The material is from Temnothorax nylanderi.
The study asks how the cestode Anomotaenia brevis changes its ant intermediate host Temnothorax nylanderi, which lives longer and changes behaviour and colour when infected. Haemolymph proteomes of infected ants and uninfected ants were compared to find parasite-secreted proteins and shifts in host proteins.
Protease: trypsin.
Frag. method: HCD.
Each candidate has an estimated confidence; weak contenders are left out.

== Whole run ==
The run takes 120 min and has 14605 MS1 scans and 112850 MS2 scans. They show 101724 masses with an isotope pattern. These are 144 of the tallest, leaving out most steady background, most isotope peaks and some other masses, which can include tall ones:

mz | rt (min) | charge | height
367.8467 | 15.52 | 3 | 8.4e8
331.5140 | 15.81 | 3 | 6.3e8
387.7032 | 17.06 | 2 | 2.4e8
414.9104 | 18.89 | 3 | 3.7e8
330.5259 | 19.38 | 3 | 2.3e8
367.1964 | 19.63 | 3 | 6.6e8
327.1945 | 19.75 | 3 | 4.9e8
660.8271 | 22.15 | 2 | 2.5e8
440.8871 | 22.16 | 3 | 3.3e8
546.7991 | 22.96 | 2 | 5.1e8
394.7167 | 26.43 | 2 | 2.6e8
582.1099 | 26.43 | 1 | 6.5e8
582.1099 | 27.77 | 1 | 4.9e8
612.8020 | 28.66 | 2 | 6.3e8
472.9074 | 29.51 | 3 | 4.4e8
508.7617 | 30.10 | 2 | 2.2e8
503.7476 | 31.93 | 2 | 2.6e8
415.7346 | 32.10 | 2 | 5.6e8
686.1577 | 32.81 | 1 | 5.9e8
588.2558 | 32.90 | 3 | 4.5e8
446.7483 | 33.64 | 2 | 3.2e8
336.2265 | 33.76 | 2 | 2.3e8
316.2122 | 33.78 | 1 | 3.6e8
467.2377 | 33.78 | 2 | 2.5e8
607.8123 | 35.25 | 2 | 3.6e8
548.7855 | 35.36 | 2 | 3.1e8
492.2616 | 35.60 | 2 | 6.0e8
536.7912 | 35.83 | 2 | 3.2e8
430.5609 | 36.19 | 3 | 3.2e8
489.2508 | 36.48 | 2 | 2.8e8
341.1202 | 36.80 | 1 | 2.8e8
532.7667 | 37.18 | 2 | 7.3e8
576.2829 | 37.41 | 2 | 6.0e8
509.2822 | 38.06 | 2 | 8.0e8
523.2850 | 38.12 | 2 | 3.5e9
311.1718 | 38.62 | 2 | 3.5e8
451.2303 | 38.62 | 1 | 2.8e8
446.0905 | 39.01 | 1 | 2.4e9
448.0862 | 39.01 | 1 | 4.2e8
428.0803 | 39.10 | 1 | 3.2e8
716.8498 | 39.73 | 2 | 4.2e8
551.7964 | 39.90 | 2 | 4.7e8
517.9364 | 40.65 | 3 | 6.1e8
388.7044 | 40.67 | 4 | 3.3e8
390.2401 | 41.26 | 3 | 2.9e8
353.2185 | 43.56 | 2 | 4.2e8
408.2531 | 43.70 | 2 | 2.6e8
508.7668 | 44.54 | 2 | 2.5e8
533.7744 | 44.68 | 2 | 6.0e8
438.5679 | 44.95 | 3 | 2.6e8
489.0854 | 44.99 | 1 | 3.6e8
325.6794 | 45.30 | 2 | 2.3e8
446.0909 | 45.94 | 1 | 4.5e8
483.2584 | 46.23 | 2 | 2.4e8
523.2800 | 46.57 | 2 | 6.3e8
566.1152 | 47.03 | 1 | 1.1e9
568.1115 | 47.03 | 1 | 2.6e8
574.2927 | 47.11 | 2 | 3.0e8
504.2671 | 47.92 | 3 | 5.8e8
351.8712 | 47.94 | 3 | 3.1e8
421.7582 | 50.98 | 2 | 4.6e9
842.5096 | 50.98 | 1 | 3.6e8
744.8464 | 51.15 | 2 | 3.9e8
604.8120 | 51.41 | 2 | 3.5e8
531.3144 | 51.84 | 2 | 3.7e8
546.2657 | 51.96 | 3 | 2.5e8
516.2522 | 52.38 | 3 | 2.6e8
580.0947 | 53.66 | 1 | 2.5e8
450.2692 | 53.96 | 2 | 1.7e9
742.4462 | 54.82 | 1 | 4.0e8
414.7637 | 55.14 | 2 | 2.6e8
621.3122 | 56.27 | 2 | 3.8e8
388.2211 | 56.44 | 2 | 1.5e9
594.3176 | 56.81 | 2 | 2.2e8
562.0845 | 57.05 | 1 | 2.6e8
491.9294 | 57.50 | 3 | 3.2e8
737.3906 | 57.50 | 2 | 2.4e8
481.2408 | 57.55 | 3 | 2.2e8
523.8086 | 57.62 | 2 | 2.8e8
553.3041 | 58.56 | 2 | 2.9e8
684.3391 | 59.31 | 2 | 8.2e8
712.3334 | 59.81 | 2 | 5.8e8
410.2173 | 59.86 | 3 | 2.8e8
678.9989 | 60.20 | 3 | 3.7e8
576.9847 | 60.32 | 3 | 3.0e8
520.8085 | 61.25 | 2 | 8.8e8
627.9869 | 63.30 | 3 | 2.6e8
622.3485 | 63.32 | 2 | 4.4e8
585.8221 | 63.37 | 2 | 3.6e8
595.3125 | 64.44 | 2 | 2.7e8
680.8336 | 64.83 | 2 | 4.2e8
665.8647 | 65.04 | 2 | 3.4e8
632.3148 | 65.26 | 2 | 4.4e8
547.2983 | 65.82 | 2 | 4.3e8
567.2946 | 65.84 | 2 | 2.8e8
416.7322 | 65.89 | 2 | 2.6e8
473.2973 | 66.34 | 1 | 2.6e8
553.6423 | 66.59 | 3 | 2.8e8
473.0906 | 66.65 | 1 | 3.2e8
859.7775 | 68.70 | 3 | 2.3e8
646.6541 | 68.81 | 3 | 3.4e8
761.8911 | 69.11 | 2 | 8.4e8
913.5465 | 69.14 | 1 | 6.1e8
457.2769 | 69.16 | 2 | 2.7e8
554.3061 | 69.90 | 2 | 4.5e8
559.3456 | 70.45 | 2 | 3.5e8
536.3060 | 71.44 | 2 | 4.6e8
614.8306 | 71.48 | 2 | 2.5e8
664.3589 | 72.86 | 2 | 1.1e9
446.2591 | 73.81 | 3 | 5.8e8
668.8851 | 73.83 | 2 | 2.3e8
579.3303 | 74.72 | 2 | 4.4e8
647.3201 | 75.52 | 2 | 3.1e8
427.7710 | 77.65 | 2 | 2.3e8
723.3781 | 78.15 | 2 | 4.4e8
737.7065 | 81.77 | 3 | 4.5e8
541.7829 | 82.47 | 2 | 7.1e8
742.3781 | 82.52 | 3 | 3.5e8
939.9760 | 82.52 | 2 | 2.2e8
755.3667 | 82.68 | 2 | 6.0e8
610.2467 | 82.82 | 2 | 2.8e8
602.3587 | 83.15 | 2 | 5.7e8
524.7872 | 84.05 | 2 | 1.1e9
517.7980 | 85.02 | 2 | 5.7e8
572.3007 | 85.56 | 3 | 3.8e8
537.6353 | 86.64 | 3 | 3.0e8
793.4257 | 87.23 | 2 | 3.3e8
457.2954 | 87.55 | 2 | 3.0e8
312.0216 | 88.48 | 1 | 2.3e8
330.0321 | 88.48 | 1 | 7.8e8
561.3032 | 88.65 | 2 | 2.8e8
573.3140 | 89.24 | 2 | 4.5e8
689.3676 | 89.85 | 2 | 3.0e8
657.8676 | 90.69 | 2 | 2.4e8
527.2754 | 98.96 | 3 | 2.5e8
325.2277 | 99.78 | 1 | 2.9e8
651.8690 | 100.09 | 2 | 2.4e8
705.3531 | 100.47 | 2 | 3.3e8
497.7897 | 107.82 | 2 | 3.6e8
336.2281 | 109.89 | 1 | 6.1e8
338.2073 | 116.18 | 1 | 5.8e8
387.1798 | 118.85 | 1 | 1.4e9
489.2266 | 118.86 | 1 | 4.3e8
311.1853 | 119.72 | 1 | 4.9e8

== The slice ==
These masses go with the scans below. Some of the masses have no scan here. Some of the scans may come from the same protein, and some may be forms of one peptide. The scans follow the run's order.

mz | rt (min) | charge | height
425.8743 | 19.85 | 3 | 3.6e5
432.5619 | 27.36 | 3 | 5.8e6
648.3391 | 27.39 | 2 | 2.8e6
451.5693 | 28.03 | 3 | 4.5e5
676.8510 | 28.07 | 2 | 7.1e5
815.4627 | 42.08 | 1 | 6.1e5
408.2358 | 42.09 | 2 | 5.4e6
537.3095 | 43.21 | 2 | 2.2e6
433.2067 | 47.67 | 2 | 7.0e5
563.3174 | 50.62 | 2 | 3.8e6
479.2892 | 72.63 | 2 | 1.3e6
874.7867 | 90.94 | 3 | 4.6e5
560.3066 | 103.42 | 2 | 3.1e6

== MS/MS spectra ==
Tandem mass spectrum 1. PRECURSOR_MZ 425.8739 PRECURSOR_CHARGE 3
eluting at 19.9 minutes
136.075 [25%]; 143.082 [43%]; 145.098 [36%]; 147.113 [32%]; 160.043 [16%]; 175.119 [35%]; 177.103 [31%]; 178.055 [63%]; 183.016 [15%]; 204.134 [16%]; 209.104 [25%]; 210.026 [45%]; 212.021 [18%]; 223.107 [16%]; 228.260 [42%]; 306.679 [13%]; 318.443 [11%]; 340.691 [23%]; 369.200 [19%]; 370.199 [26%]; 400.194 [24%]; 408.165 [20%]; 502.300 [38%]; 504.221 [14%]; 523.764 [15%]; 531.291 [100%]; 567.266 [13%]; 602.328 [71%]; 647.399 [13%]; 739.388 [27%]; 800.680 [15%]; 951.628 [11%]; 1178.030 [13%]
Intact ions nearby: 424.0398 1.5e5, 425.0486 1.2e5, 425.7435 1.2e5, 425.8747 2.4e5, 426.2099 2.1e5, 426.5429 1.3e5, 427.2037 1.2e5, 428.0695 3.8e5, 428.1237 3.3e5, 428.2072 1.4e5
Leading candidate: AASSGYHAPTSAR
ID confidence: secure
Source protein: Argininosuccinate synthase (DBV15_05660, A0A4S2JMF2, Temnothorax longispinosus)
Fragment assignments: y1 at 175.119 | y5 at 531.291 | y6 at 602.328 | y7 at 739.388 | y7(2+) at 370.199 | y10(2+) at 523.764 | y11(2+) at 567.266 | b2 at 143.082 | imm Y at 136.075

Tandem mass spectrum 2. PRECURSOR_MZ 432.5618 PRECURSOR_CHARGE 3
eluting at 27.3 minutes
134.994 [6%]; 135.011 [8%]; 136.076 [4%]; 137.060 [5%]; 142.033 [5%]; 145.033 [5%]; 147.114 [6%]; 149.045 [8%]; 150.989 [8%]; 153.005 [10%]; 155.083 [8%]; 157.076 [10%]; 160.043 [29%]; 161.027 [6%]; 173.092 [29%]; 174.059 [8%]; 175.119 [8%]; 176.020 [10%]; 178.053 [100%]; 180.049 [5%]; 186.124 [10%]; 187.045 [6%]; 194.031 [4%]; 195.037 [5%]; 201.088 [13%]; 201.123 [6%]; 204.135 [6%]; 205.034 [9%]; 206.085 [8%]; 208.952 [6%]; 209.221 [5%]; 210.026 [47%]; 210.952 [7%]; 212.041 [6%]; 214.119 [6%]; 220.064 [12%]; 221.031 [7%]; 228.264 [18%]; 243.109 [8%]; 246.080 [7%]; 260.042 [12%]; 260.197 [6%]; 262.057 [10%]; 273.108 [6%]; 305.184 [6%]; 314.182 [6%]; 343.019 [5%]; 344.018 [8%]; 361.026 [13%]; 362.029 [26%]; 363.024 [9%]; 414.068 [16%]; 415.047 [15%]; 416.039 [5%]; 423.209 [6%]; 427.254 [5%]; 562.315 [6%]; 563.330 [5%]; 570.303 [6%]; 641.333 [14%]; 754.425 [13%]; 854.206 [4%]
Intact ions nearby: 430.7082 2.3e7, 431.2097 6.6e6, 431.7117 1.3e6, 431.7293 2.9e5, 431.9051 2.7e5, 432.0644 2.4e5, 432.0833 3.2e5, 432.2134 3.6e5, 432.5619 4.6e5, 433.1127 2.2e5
Leading candidate: AEGANVIAHGATGK
ID confidence: secure
Source protein: Argininosuccinate synthase (DBV15_05660, A0A4S2JMF2, Temnothorax longispinosus)
Fragment assignments: y1 at 147.114 | y2 at 204.135 | y3 at 305.184 | y6 at 570.303 | y7 at 641.333 | y8 at 754.425 | y9(2+) at 427.254 | b2 at 201.088 | y2-H2O at 186.124 | a2 at 173.092

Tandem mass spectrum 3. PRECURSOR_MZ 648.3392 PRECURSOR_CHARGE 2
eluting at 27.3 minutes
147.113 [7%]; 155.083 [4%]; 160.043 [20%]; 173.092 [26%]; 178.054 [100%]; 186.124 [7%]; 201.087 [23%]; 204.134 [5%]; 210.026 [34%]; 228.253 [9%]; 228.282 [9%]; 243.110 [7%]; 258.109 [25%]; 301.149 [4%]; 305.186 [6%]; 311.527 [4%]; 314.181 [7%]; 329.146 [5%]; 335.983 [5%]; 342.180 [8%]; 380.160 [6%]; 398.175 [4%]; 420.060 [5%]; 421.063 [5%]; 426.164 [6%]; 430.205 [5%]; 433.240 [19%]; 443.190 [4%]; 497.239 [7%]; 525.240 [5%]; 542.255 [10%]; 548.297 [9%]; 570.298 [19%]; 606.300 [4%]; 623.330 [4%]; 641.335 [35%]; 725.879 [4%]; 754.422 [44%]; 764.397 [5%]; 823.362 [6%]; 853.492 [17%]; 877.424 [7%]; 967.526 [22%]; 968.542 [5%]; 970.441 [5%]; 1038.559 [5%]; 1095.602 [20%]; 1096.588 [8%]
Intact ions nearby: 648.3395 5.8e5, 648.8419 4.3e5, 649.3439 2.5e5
The same neutral mass as scan 2, in a different charge state and at about the same time. The peaks in common include scan 2's b2, y1, y2, y3, y6, y7 and y8.
Leading candidate: AEGANVIAHGATGK
ID confidence: secure
Source protein: Argininosuccinate synthase (DBV15_05660, A0A4S2JMF2, Temnothorax longispinosus)
Fragment assignments: y1 at 147.113 | y2 at 204.134 | y3 at 305.186 | y5 at 433.240 | y6 at 570.298 | y7 at 641.335 | y8 at 754.422 | y9 at 853.492 | y10 at 967.526 | y11 at 1038.559 | y12 at 1095.602 | y12(2+) at 548.297 | b2 at 201.087 | b3 at 258.109 | b4 at 329.146 | b5 at 443.190 | b6 at 542.255 | y2-H2O at 186.124 | y7-H2O at 623.330 | b5-NH3 at 426.164 | b6-NH3 at 525.240 | a2 at 173.092 | a4 at 301.149 | GAN internal at 243.110 | GANV internal at 342.180

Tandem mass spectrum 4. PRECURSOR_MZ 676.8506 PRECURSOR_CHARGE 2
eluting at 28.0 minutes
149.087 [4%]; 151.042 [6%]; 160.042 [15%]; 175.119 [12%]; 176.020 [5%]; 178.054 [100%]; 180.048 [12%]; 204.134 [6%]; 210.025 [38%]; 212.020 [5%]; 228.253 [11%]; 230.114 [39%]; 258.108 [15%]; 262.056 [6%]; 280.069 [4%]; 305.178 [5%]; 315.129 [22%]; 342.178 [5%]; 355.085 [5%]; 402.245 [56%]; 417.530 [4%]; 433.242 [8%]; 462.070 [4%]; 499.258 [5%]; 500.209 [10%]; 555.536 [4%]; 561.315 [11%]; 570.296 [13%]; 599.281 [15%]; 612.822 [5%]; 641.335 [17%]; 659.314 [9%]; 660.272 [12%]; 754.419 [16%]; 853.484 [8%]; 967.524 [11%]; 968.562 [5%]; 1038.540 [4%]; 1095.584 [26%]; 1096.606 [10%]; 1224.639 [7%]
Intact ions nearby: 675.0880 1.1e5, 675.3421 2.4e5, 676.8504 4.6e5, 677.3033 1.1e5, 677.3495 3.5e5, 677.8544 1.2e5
Relative to scan 3, the neutral mass is about 57.02 Da heavier. Shared peaks include that scan's y3, y5, y6, y7, y8, y9, y10 and y12. Moved by the same mass: scan 3's b2 to 258.108, b3 to 315.129, b5 to 500.209, b6 to 599.281.
Leading candidate: (+57.02)-AEGANVIAHGATGK
ID confidence: probable
Source protein: Argininosuccinate synthase (DBV15_05660, A0A4S2JMF2, Temnothorax longispinosus)
Fragment assignments: y2 at 204.134 | y3 at 305.178 | y5 at 433.242 | y6 at 570.296 | y7 at 641.335 | y8 at 754.419 | y9 at 853.484 | y10 at 967.524 | y12 at 1095.584 | y13 at 1224.639 | y13(2+) at 612.822 | b2 at 258.108 | b3 at 315.129 | b5 at 500.209 | b6 at 599.281 | a2 at 230.114 | GANV internal at 342.178

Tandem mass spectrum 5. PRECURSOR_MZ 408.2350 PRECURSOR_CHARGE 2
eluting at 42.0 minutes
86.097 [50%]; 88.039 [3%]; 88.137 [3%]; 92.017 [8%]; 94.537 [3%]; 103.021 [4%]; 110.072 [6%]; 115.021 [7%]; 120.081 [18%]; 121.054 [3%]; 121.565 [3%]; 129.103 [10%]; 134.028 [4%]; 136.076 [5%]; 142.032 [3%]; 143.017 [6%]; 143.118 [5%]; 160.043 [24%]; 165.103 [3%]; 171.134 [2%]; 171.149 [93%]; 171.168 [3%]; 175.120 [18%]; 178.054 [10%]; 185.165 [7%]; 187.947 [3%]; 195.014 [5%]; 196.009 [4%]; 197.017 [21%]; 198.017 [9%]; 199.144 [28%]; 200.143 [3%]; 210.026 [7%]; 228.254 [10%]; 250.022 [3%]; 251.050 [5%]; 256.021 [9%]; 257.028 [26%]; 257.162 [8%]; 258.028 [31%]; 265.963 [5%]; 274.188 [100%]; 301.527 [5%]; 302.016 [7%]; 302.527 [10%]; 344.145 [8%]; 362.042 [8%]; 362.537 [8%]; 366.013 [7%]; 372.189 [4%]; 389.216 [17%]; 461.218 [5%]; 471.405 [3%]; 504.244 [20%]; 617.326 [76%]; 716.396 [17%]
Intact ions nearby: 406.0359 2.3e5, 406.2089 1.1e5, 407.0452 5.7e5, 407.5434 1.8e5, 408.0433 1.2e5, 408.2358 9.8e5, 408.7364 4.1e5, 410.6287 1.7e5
Leading candidate: VVIDDVR
ID confidence: secure
Source protein: Argininosuccinate synthase (DBV15_05660, A0A4S2JMF2, Temnothorax longispinosus)
Fragment assignments: y1 at 175.120 | y2 at 274.188 | y3 at 389.216 | y4 at 504.244 | y5 at 617.326 | y6 at 716.396 | b2 at 199.144 | y2-NH3 at 257.162 | y3-NH3 at 372.189 | a2 at 171.149 | IDD internal at 344.145 | imm L/I at 86.097 | imm D at 88.039

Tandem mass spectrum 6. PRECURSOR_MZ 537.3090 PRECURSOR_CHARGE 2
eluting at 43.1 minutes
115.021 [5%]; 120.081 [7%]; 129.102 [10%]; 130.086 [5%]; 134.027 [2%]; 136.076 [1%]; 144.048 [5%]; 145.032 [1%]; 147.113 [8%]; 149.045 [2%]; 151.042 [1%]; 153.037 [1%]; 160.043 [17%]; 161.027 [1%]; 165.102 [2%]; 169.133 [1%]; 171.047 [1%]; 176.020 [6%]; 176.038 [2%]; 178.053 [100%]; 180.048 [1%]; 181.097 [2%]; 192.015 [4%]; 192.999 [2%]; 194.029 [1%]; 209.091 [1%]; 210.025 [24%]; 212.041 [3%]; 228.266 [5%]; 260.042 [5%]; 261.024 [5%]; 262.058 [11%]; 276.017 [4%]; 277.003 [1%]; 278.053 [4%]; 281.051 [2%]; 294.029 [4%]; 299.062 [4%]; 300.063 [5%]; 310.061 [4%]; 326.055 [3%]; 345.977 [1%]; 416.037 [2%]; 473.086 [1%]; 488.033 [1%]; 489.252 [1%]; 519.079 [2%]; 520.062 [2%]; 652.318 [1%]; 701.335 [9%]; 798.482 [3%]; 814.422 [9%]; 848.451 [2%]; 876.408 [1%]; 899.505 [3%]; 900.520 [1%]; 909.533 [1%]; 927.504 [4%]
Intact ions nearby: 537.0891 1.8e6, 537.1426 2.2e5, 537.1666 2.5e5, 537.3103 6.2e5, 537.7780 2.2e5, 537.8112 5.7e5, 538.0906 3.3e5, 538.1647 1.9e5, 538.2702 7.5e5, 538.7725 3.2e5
Leading candidate: FQGRPDLIK
ID confidence: favoured
Source protein: Argininosuccinate synthase (DBV15_05660, A0A4S2JMF2, Temnothorax longispinosus), if the peptide is right
Fragment assignments: y1 at 147.113 | y7 at 798.482 | b4 at 489.252 | b6 at 701.335 | b7 at 814.422 | b8 at 927.504 | y1-H2O at 129.102 | y1-NH3 at 130.086 | a8 at 899.505 | imm F at 120.081

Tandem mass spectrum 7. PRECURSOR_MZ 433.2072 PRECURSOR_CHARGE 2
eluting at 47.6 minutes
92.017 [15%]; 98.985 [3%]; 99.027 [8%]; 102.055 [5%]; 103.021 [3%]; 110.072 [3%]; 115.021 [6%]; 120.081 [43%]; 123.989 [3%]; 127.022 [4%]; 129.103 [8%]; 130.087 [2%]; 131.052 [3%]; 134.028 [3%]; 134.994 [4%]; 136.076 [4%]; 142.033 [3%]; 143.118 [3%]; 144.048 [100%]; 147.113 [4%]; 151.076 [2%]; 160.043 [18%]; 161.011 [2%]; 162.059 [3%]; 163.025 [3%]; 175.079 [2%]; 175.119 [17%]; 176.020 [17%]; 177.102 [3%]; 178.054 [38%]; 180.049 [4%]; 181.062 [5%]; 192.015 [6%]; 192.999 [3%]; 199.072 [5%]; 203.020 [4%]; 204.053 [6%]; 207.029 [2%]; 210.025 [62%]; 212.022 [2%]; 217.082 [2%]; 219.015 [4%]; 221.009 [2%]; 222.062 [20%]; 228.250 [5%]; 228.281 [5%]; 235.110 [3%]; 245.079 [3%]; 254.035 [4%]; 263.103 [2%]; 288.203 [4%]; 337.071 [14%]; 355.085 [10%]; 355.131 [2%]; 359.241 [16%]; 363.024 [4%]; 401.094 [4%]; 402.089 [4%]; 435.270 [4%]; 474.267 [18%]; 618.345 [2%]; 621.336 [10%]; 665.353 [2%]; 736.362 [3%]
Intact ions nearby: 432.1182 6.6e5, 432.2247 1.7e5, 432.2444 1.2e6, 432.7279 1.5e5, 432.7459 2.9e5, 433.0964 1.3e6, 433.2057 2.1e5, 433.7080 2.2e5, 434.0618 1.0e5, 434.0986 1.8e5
Leading candidate: EDFDAIR
ID confidence: secure
Source protein: Argininosuccinate synthase (DBV15_05660, A0A4S2JMF2, Temnothorax longispinosus)
Fragment assignments: y1 at 175.119 | y2 at 288.203 | y3 at 359.241 | y4 at 474.267 | y5 at 621.336 | y6 at 736.362 | b2 at 245.079 | a1 at 102.055 | a2 at 217.082 | imm F at 120.081

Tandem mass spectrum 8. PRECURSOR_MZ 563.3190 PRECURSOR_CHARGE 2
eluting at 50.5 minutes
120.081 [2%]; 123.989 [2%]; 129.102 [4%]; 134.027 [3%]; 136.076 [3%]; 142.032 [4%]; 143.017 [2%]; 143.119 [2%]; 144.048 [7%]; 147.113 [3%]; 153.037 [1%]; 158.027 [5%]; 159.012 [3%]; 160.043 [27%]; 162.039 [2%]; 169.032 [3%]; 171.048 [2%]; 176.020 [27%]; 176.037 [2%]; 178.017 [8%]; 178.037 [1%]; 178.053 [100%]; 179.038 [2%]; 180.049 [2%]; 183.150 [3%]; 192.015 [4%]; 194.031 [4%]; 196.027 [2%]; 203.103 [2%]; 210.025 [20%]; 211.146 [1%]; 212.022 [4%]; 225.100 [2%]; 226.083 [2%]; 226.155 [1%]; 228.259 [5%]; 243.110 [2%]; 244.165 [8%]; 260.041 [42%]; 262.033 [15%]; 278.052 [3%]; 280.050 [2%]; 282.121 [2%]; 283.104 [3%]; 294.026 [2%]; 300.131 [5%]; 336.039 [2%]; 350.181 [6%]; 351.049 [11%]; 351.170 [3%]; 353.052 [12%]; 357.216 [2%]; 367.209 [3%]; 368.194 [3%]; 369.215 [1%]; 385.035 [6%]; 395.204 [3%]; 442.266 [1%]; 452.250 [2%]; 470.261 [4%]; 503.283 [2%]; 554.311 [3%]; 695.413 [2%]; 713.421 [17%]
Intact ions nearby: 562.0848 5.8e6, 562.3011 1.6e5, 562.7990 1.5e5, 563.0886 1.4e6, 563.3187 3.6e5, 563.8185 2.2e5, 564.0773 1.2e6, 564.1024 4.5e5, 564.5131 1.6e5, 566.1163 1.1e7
Leading candidate: QNGIPISATPK
ID confidence: probable
Source protein: Argininosuccinate synthase (DBV15_05660, A0A4S2JMF2, Temnothorax longispinosus)
Fragment assignments: y1 at 147.113 | y2 at 244.165 | y5 at 503.283 | y7 at 713.421 | y7(2+) at 357.216 | y9(2+) at 442.266 | b2 at 243.110 | b3 at 300.131 | y1-H2O at 129.102 | y2-H2O at 226.155 | y7-H2O at 695.413 | b2-H2O at 225.100 | b2-NH3 at 226.083 | b3-H2O at 282.121 | b3-NH3 at 283.104 | b4-H2O at 395.204 | precursor-H2O(2+) at 554.311

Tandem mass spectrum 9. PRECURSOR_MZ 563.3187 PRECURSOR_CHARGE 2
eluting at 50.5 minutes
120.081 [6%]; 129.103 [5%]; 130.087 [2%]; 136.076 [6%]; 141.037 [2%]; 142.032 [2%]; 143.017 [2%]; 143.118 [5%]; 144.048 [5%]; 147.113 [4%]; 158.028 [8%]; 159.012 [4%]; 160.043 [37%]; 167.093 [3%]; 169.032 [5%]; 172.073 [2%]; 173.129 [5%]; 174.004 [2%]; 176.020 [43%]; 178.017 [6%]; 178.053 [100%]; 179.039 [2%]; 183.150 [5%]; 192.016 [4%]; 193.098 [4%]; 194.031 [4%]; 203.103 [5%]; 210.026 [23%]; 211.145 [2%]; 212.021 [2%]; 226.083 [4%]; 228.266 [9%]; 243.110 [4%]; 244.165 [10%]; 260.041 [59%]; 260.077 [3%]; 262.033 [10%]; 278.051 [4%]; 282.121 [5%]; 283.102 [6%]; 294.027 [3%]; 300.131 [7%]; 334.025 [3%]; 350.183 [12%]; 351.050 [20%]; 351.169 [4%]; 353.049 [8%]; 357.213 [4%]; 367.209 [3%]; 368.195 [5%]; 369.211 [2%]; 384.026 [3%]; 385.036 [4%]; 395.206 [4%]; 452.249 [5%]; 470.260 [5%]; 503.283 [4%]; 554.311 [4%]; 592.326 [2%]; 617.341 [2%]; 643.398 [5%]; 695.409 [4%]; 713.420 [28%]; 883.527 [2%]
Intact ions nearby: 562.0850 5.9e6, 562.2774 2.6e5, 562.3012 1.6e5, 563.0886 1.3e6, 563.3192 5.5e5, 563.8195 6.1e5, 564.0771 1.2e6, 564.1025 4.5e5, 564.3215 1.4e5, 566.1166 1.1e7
Same precursor as scan 8 and at about the same time. Shared peaks include scan 8's b2, b3, y1, y2, y5, y7 and y7(2+).
Leading candidate: QNGIPISATPK
ID confidence: secure
Source protein: Argininosuccinate synthase (DBV15_05660, A0A4S2JMF2, Temnothorax longispinosus)
Fragment assignments: y1 at 147.113 | y2 at 244.165 | y5 at 503.283 | y7 at 713.420 | y7(2+) at 357.213 | y9 at 883.527 | b2 at 243.110 | b3 at 300.131 | y1-H2O at 129.103 | y1-NH3 at 130.087 | y7-H2O at 695.409 | b2-NH3 at 226.083 | b3-H2O at 282.121 | b3-NH3 at 283.102 | b4-H2O at 395.206 | precursor-H2O(2+) at 554.311

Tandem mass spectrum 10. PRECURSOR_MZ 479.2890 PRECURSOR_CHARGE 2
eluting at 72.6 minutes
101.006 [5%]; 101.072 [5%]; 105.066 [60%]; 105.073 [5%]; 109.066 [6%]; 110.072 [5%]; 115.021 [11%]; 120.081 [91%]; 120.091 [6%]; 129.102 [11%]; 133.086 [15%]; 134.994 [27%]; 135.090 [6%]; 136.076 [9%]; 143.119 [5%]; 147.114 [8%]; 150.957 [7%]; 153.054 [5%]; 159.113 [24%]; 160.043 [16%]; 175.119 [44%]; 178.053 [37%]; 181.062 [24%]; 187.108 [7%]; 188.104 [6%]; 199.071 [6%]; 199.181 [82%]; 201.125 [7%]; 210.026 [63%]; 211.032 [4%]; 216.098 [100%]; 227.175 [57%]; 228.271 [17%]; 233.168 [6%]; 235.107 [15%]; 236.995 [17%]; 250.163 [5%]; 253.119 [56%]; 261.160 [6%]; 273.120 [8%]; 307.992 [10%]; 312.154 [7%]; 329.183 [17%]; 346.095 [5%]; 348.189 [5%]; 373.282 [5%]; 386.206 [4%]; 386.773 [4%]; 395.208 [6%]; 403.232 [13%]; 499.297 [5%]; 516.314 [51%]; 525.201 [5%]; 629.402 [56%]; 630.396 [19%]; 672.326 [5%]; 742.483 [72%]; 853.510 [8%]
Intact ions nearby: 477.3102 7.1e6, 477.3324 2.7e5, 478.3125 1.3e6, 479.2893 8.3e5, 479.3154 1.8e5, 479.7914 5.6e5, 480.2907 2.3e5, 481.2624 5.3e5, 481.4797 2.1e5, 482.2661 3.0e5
Leading candidate: SQLLILDR
ID confidence: probable
Source protein: Argininosuccinate synthase (DBV15_05660, A0A4S2JMF2, Temnothorax longispinosus)
Fragment assignments: y1 at 175.119 | y3 at 403.232 | y4 at 516.314 | y5 at 629.402 | y6 at 742.483 | b2 at 216.098 | b3 at 329.183 | y2-NH3 at 273.120 | y3-NH3 at 386.206 | y7-NH3 at 853.510 | b2-NH3 at 199.071 | b3-NH3 at 312.154 | a2 at 188.104 | imm Q at 101.072

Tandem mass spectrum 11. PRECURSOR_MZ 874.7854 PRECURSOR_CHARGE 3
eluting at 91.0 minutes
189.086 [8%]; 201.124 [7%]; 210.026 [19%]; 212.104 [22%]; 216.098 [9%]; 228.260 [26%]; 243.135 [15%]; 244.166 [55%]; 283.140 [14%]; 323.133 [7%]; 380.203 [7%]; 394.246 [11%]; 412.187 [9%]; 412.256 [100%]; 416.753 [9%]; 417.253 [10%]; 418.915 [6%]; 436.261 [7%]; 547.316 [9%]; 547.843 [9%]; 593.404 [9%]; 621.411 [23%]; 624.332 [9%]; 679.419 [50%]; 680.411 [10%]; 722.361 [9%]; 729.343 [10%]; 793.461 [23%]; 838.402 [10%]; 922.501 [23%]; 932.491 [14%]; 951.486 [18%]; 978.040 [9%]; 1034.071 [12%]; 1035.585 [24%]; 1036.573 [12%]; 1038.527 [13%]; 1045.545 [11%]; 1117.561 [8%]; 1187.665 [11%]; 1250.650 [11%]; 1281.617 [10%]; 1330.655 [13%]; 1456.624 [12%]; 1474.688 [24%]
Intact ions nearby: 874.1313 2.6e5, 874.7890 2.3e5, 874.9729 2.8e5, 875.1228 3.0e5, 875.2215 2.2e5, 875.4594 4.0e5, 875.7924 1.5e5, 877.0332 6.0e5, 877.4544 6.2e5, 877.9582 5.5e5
Leading candidate: STDANLVHISYESGILENPAVPAPK
ID confidence: probable
Source protein: Argininosuccinate synthase (DBV15_05660, A0A4S2JMF2, Temnothorax longispinosus)
Fragment assignments: y2 at 244.166 | y4 at 412.256 | y7 at 679.419 | y8 at 793.461 | y9 at 922.501 | y10 at 1035.585 | b2 at 189.086 | b8 at 838.402 | b9 at 951.486 | b10 at 1038.527 | b14 at 1474.688 | y4-H2O at 394.246 | y12-H2O at 1187.665 | b14-NH3(2+) at 729.343 | IS internal at 201.124 | NP internal at 212.104 | LE internal at 243.135 | NPA internal at 283.140 | ENPA internal at 412.187

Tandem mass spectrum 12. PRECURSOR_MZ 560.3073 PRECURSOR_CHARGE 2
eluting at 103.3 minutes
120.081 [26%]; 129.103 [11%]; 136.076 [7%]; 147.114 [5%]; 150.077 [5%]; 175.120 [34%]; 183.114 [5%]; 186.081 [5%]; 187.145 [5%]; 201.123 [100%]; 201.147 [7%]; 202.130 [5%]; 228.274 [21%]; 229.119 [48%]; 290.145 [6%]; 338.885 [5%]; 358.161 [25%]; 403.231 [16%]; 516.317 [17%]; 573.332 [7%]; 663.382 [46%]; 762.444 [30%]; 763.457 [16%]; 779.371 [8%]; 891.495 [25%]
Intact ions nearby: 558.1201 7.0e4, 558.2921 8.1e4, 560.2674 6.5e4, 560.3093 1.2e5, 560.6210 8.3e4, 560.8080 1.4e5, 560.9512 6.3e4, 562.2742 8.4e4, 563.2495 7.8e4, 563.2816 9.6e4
Leading candidate: DLEVFILDR
ID confidence: secure
Source protein: Argininosuccinate synthase (DBV15_05660, A0A4S2JMF2, Temnothorax longispinosus)
Fragment assignments: y1 at 175.120 | y2 at 290.145 | y3 at 403.231 | y4 at 516.317 | y5 at 663.382 | y6 at 762.444 | y7 at 891.495 | b2 at 229.119 | b3 at 358.161 | a2 at 201.123 | imm F at 120.081

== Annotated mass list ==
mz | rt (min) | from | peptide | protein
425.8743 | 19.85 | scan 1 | AASSGYHAPTSAR | Argininosuccinate synthase (A0A4S2JMF2)
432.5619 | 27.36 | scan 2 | AEGANVIAHGATGK | Argininosuccinate synthase (A0A4S2JMF2)
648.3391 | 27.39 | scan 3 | AEGANVIAHGATGK | Argininosuccinate synthase (A0A4S2JMF2)
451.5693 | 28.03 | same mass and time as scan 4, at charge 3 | (+57.02)-AEGANVIAHGATGK | Argininosuccinate synthase (A0A4S2JMF2)
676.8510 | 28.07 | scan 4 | (+57.02)-AEGANVIAHGATGK | Argininosuccinate synthase (A0A4S2JMF2)
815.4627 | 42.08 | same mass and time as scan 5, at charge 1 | VVIDDVR | Argininosuccinate synthase (A0A4S2JMF2)
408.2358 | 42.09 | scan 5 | VVIDDVR | Argininosuccinate synthase (A0A4S2JMF2)
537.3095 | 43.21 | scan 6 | FQGRPDLIK (uncertain) | Argininosuccinate synthase (A0A4S2JMF2), if the peptide is right
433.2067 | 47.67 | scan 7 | EDFDAIR | Argininosuccinate synthase (A0A4S2JMF2)
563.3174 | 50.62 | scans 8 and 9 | QNGIPISATPK | Argininosuccinate synthase (A0A4S2JMF2)
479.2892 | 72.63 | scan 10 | SQLLILDR | Argininosuccinate synthase (A0A4S2JMF2)
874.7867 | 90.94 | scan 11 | STDANLVHISYESGILENPAVPAPK | Argininosuccinate synthase (A0A4S2JMF2)
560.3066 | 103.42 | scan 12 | DLEVFILDR | Argininosuccinate synthase (A0A4S2JMF2)

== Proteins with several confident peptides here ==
- Scans 1, 2, 3, 4, 5, 7, 8, 9, 10, 11 and 12: 8 peptides of Argininosuccinate synthase (DBV15_05660, A0A4S2JMF2, Temnothorax longispinosus). These scans cover residues 260-267, 535-547, 652-658, 669-675, 718-731, 776-786, 790-814 and 906-914 of its 1021 residues. Scan 6 may belong here too.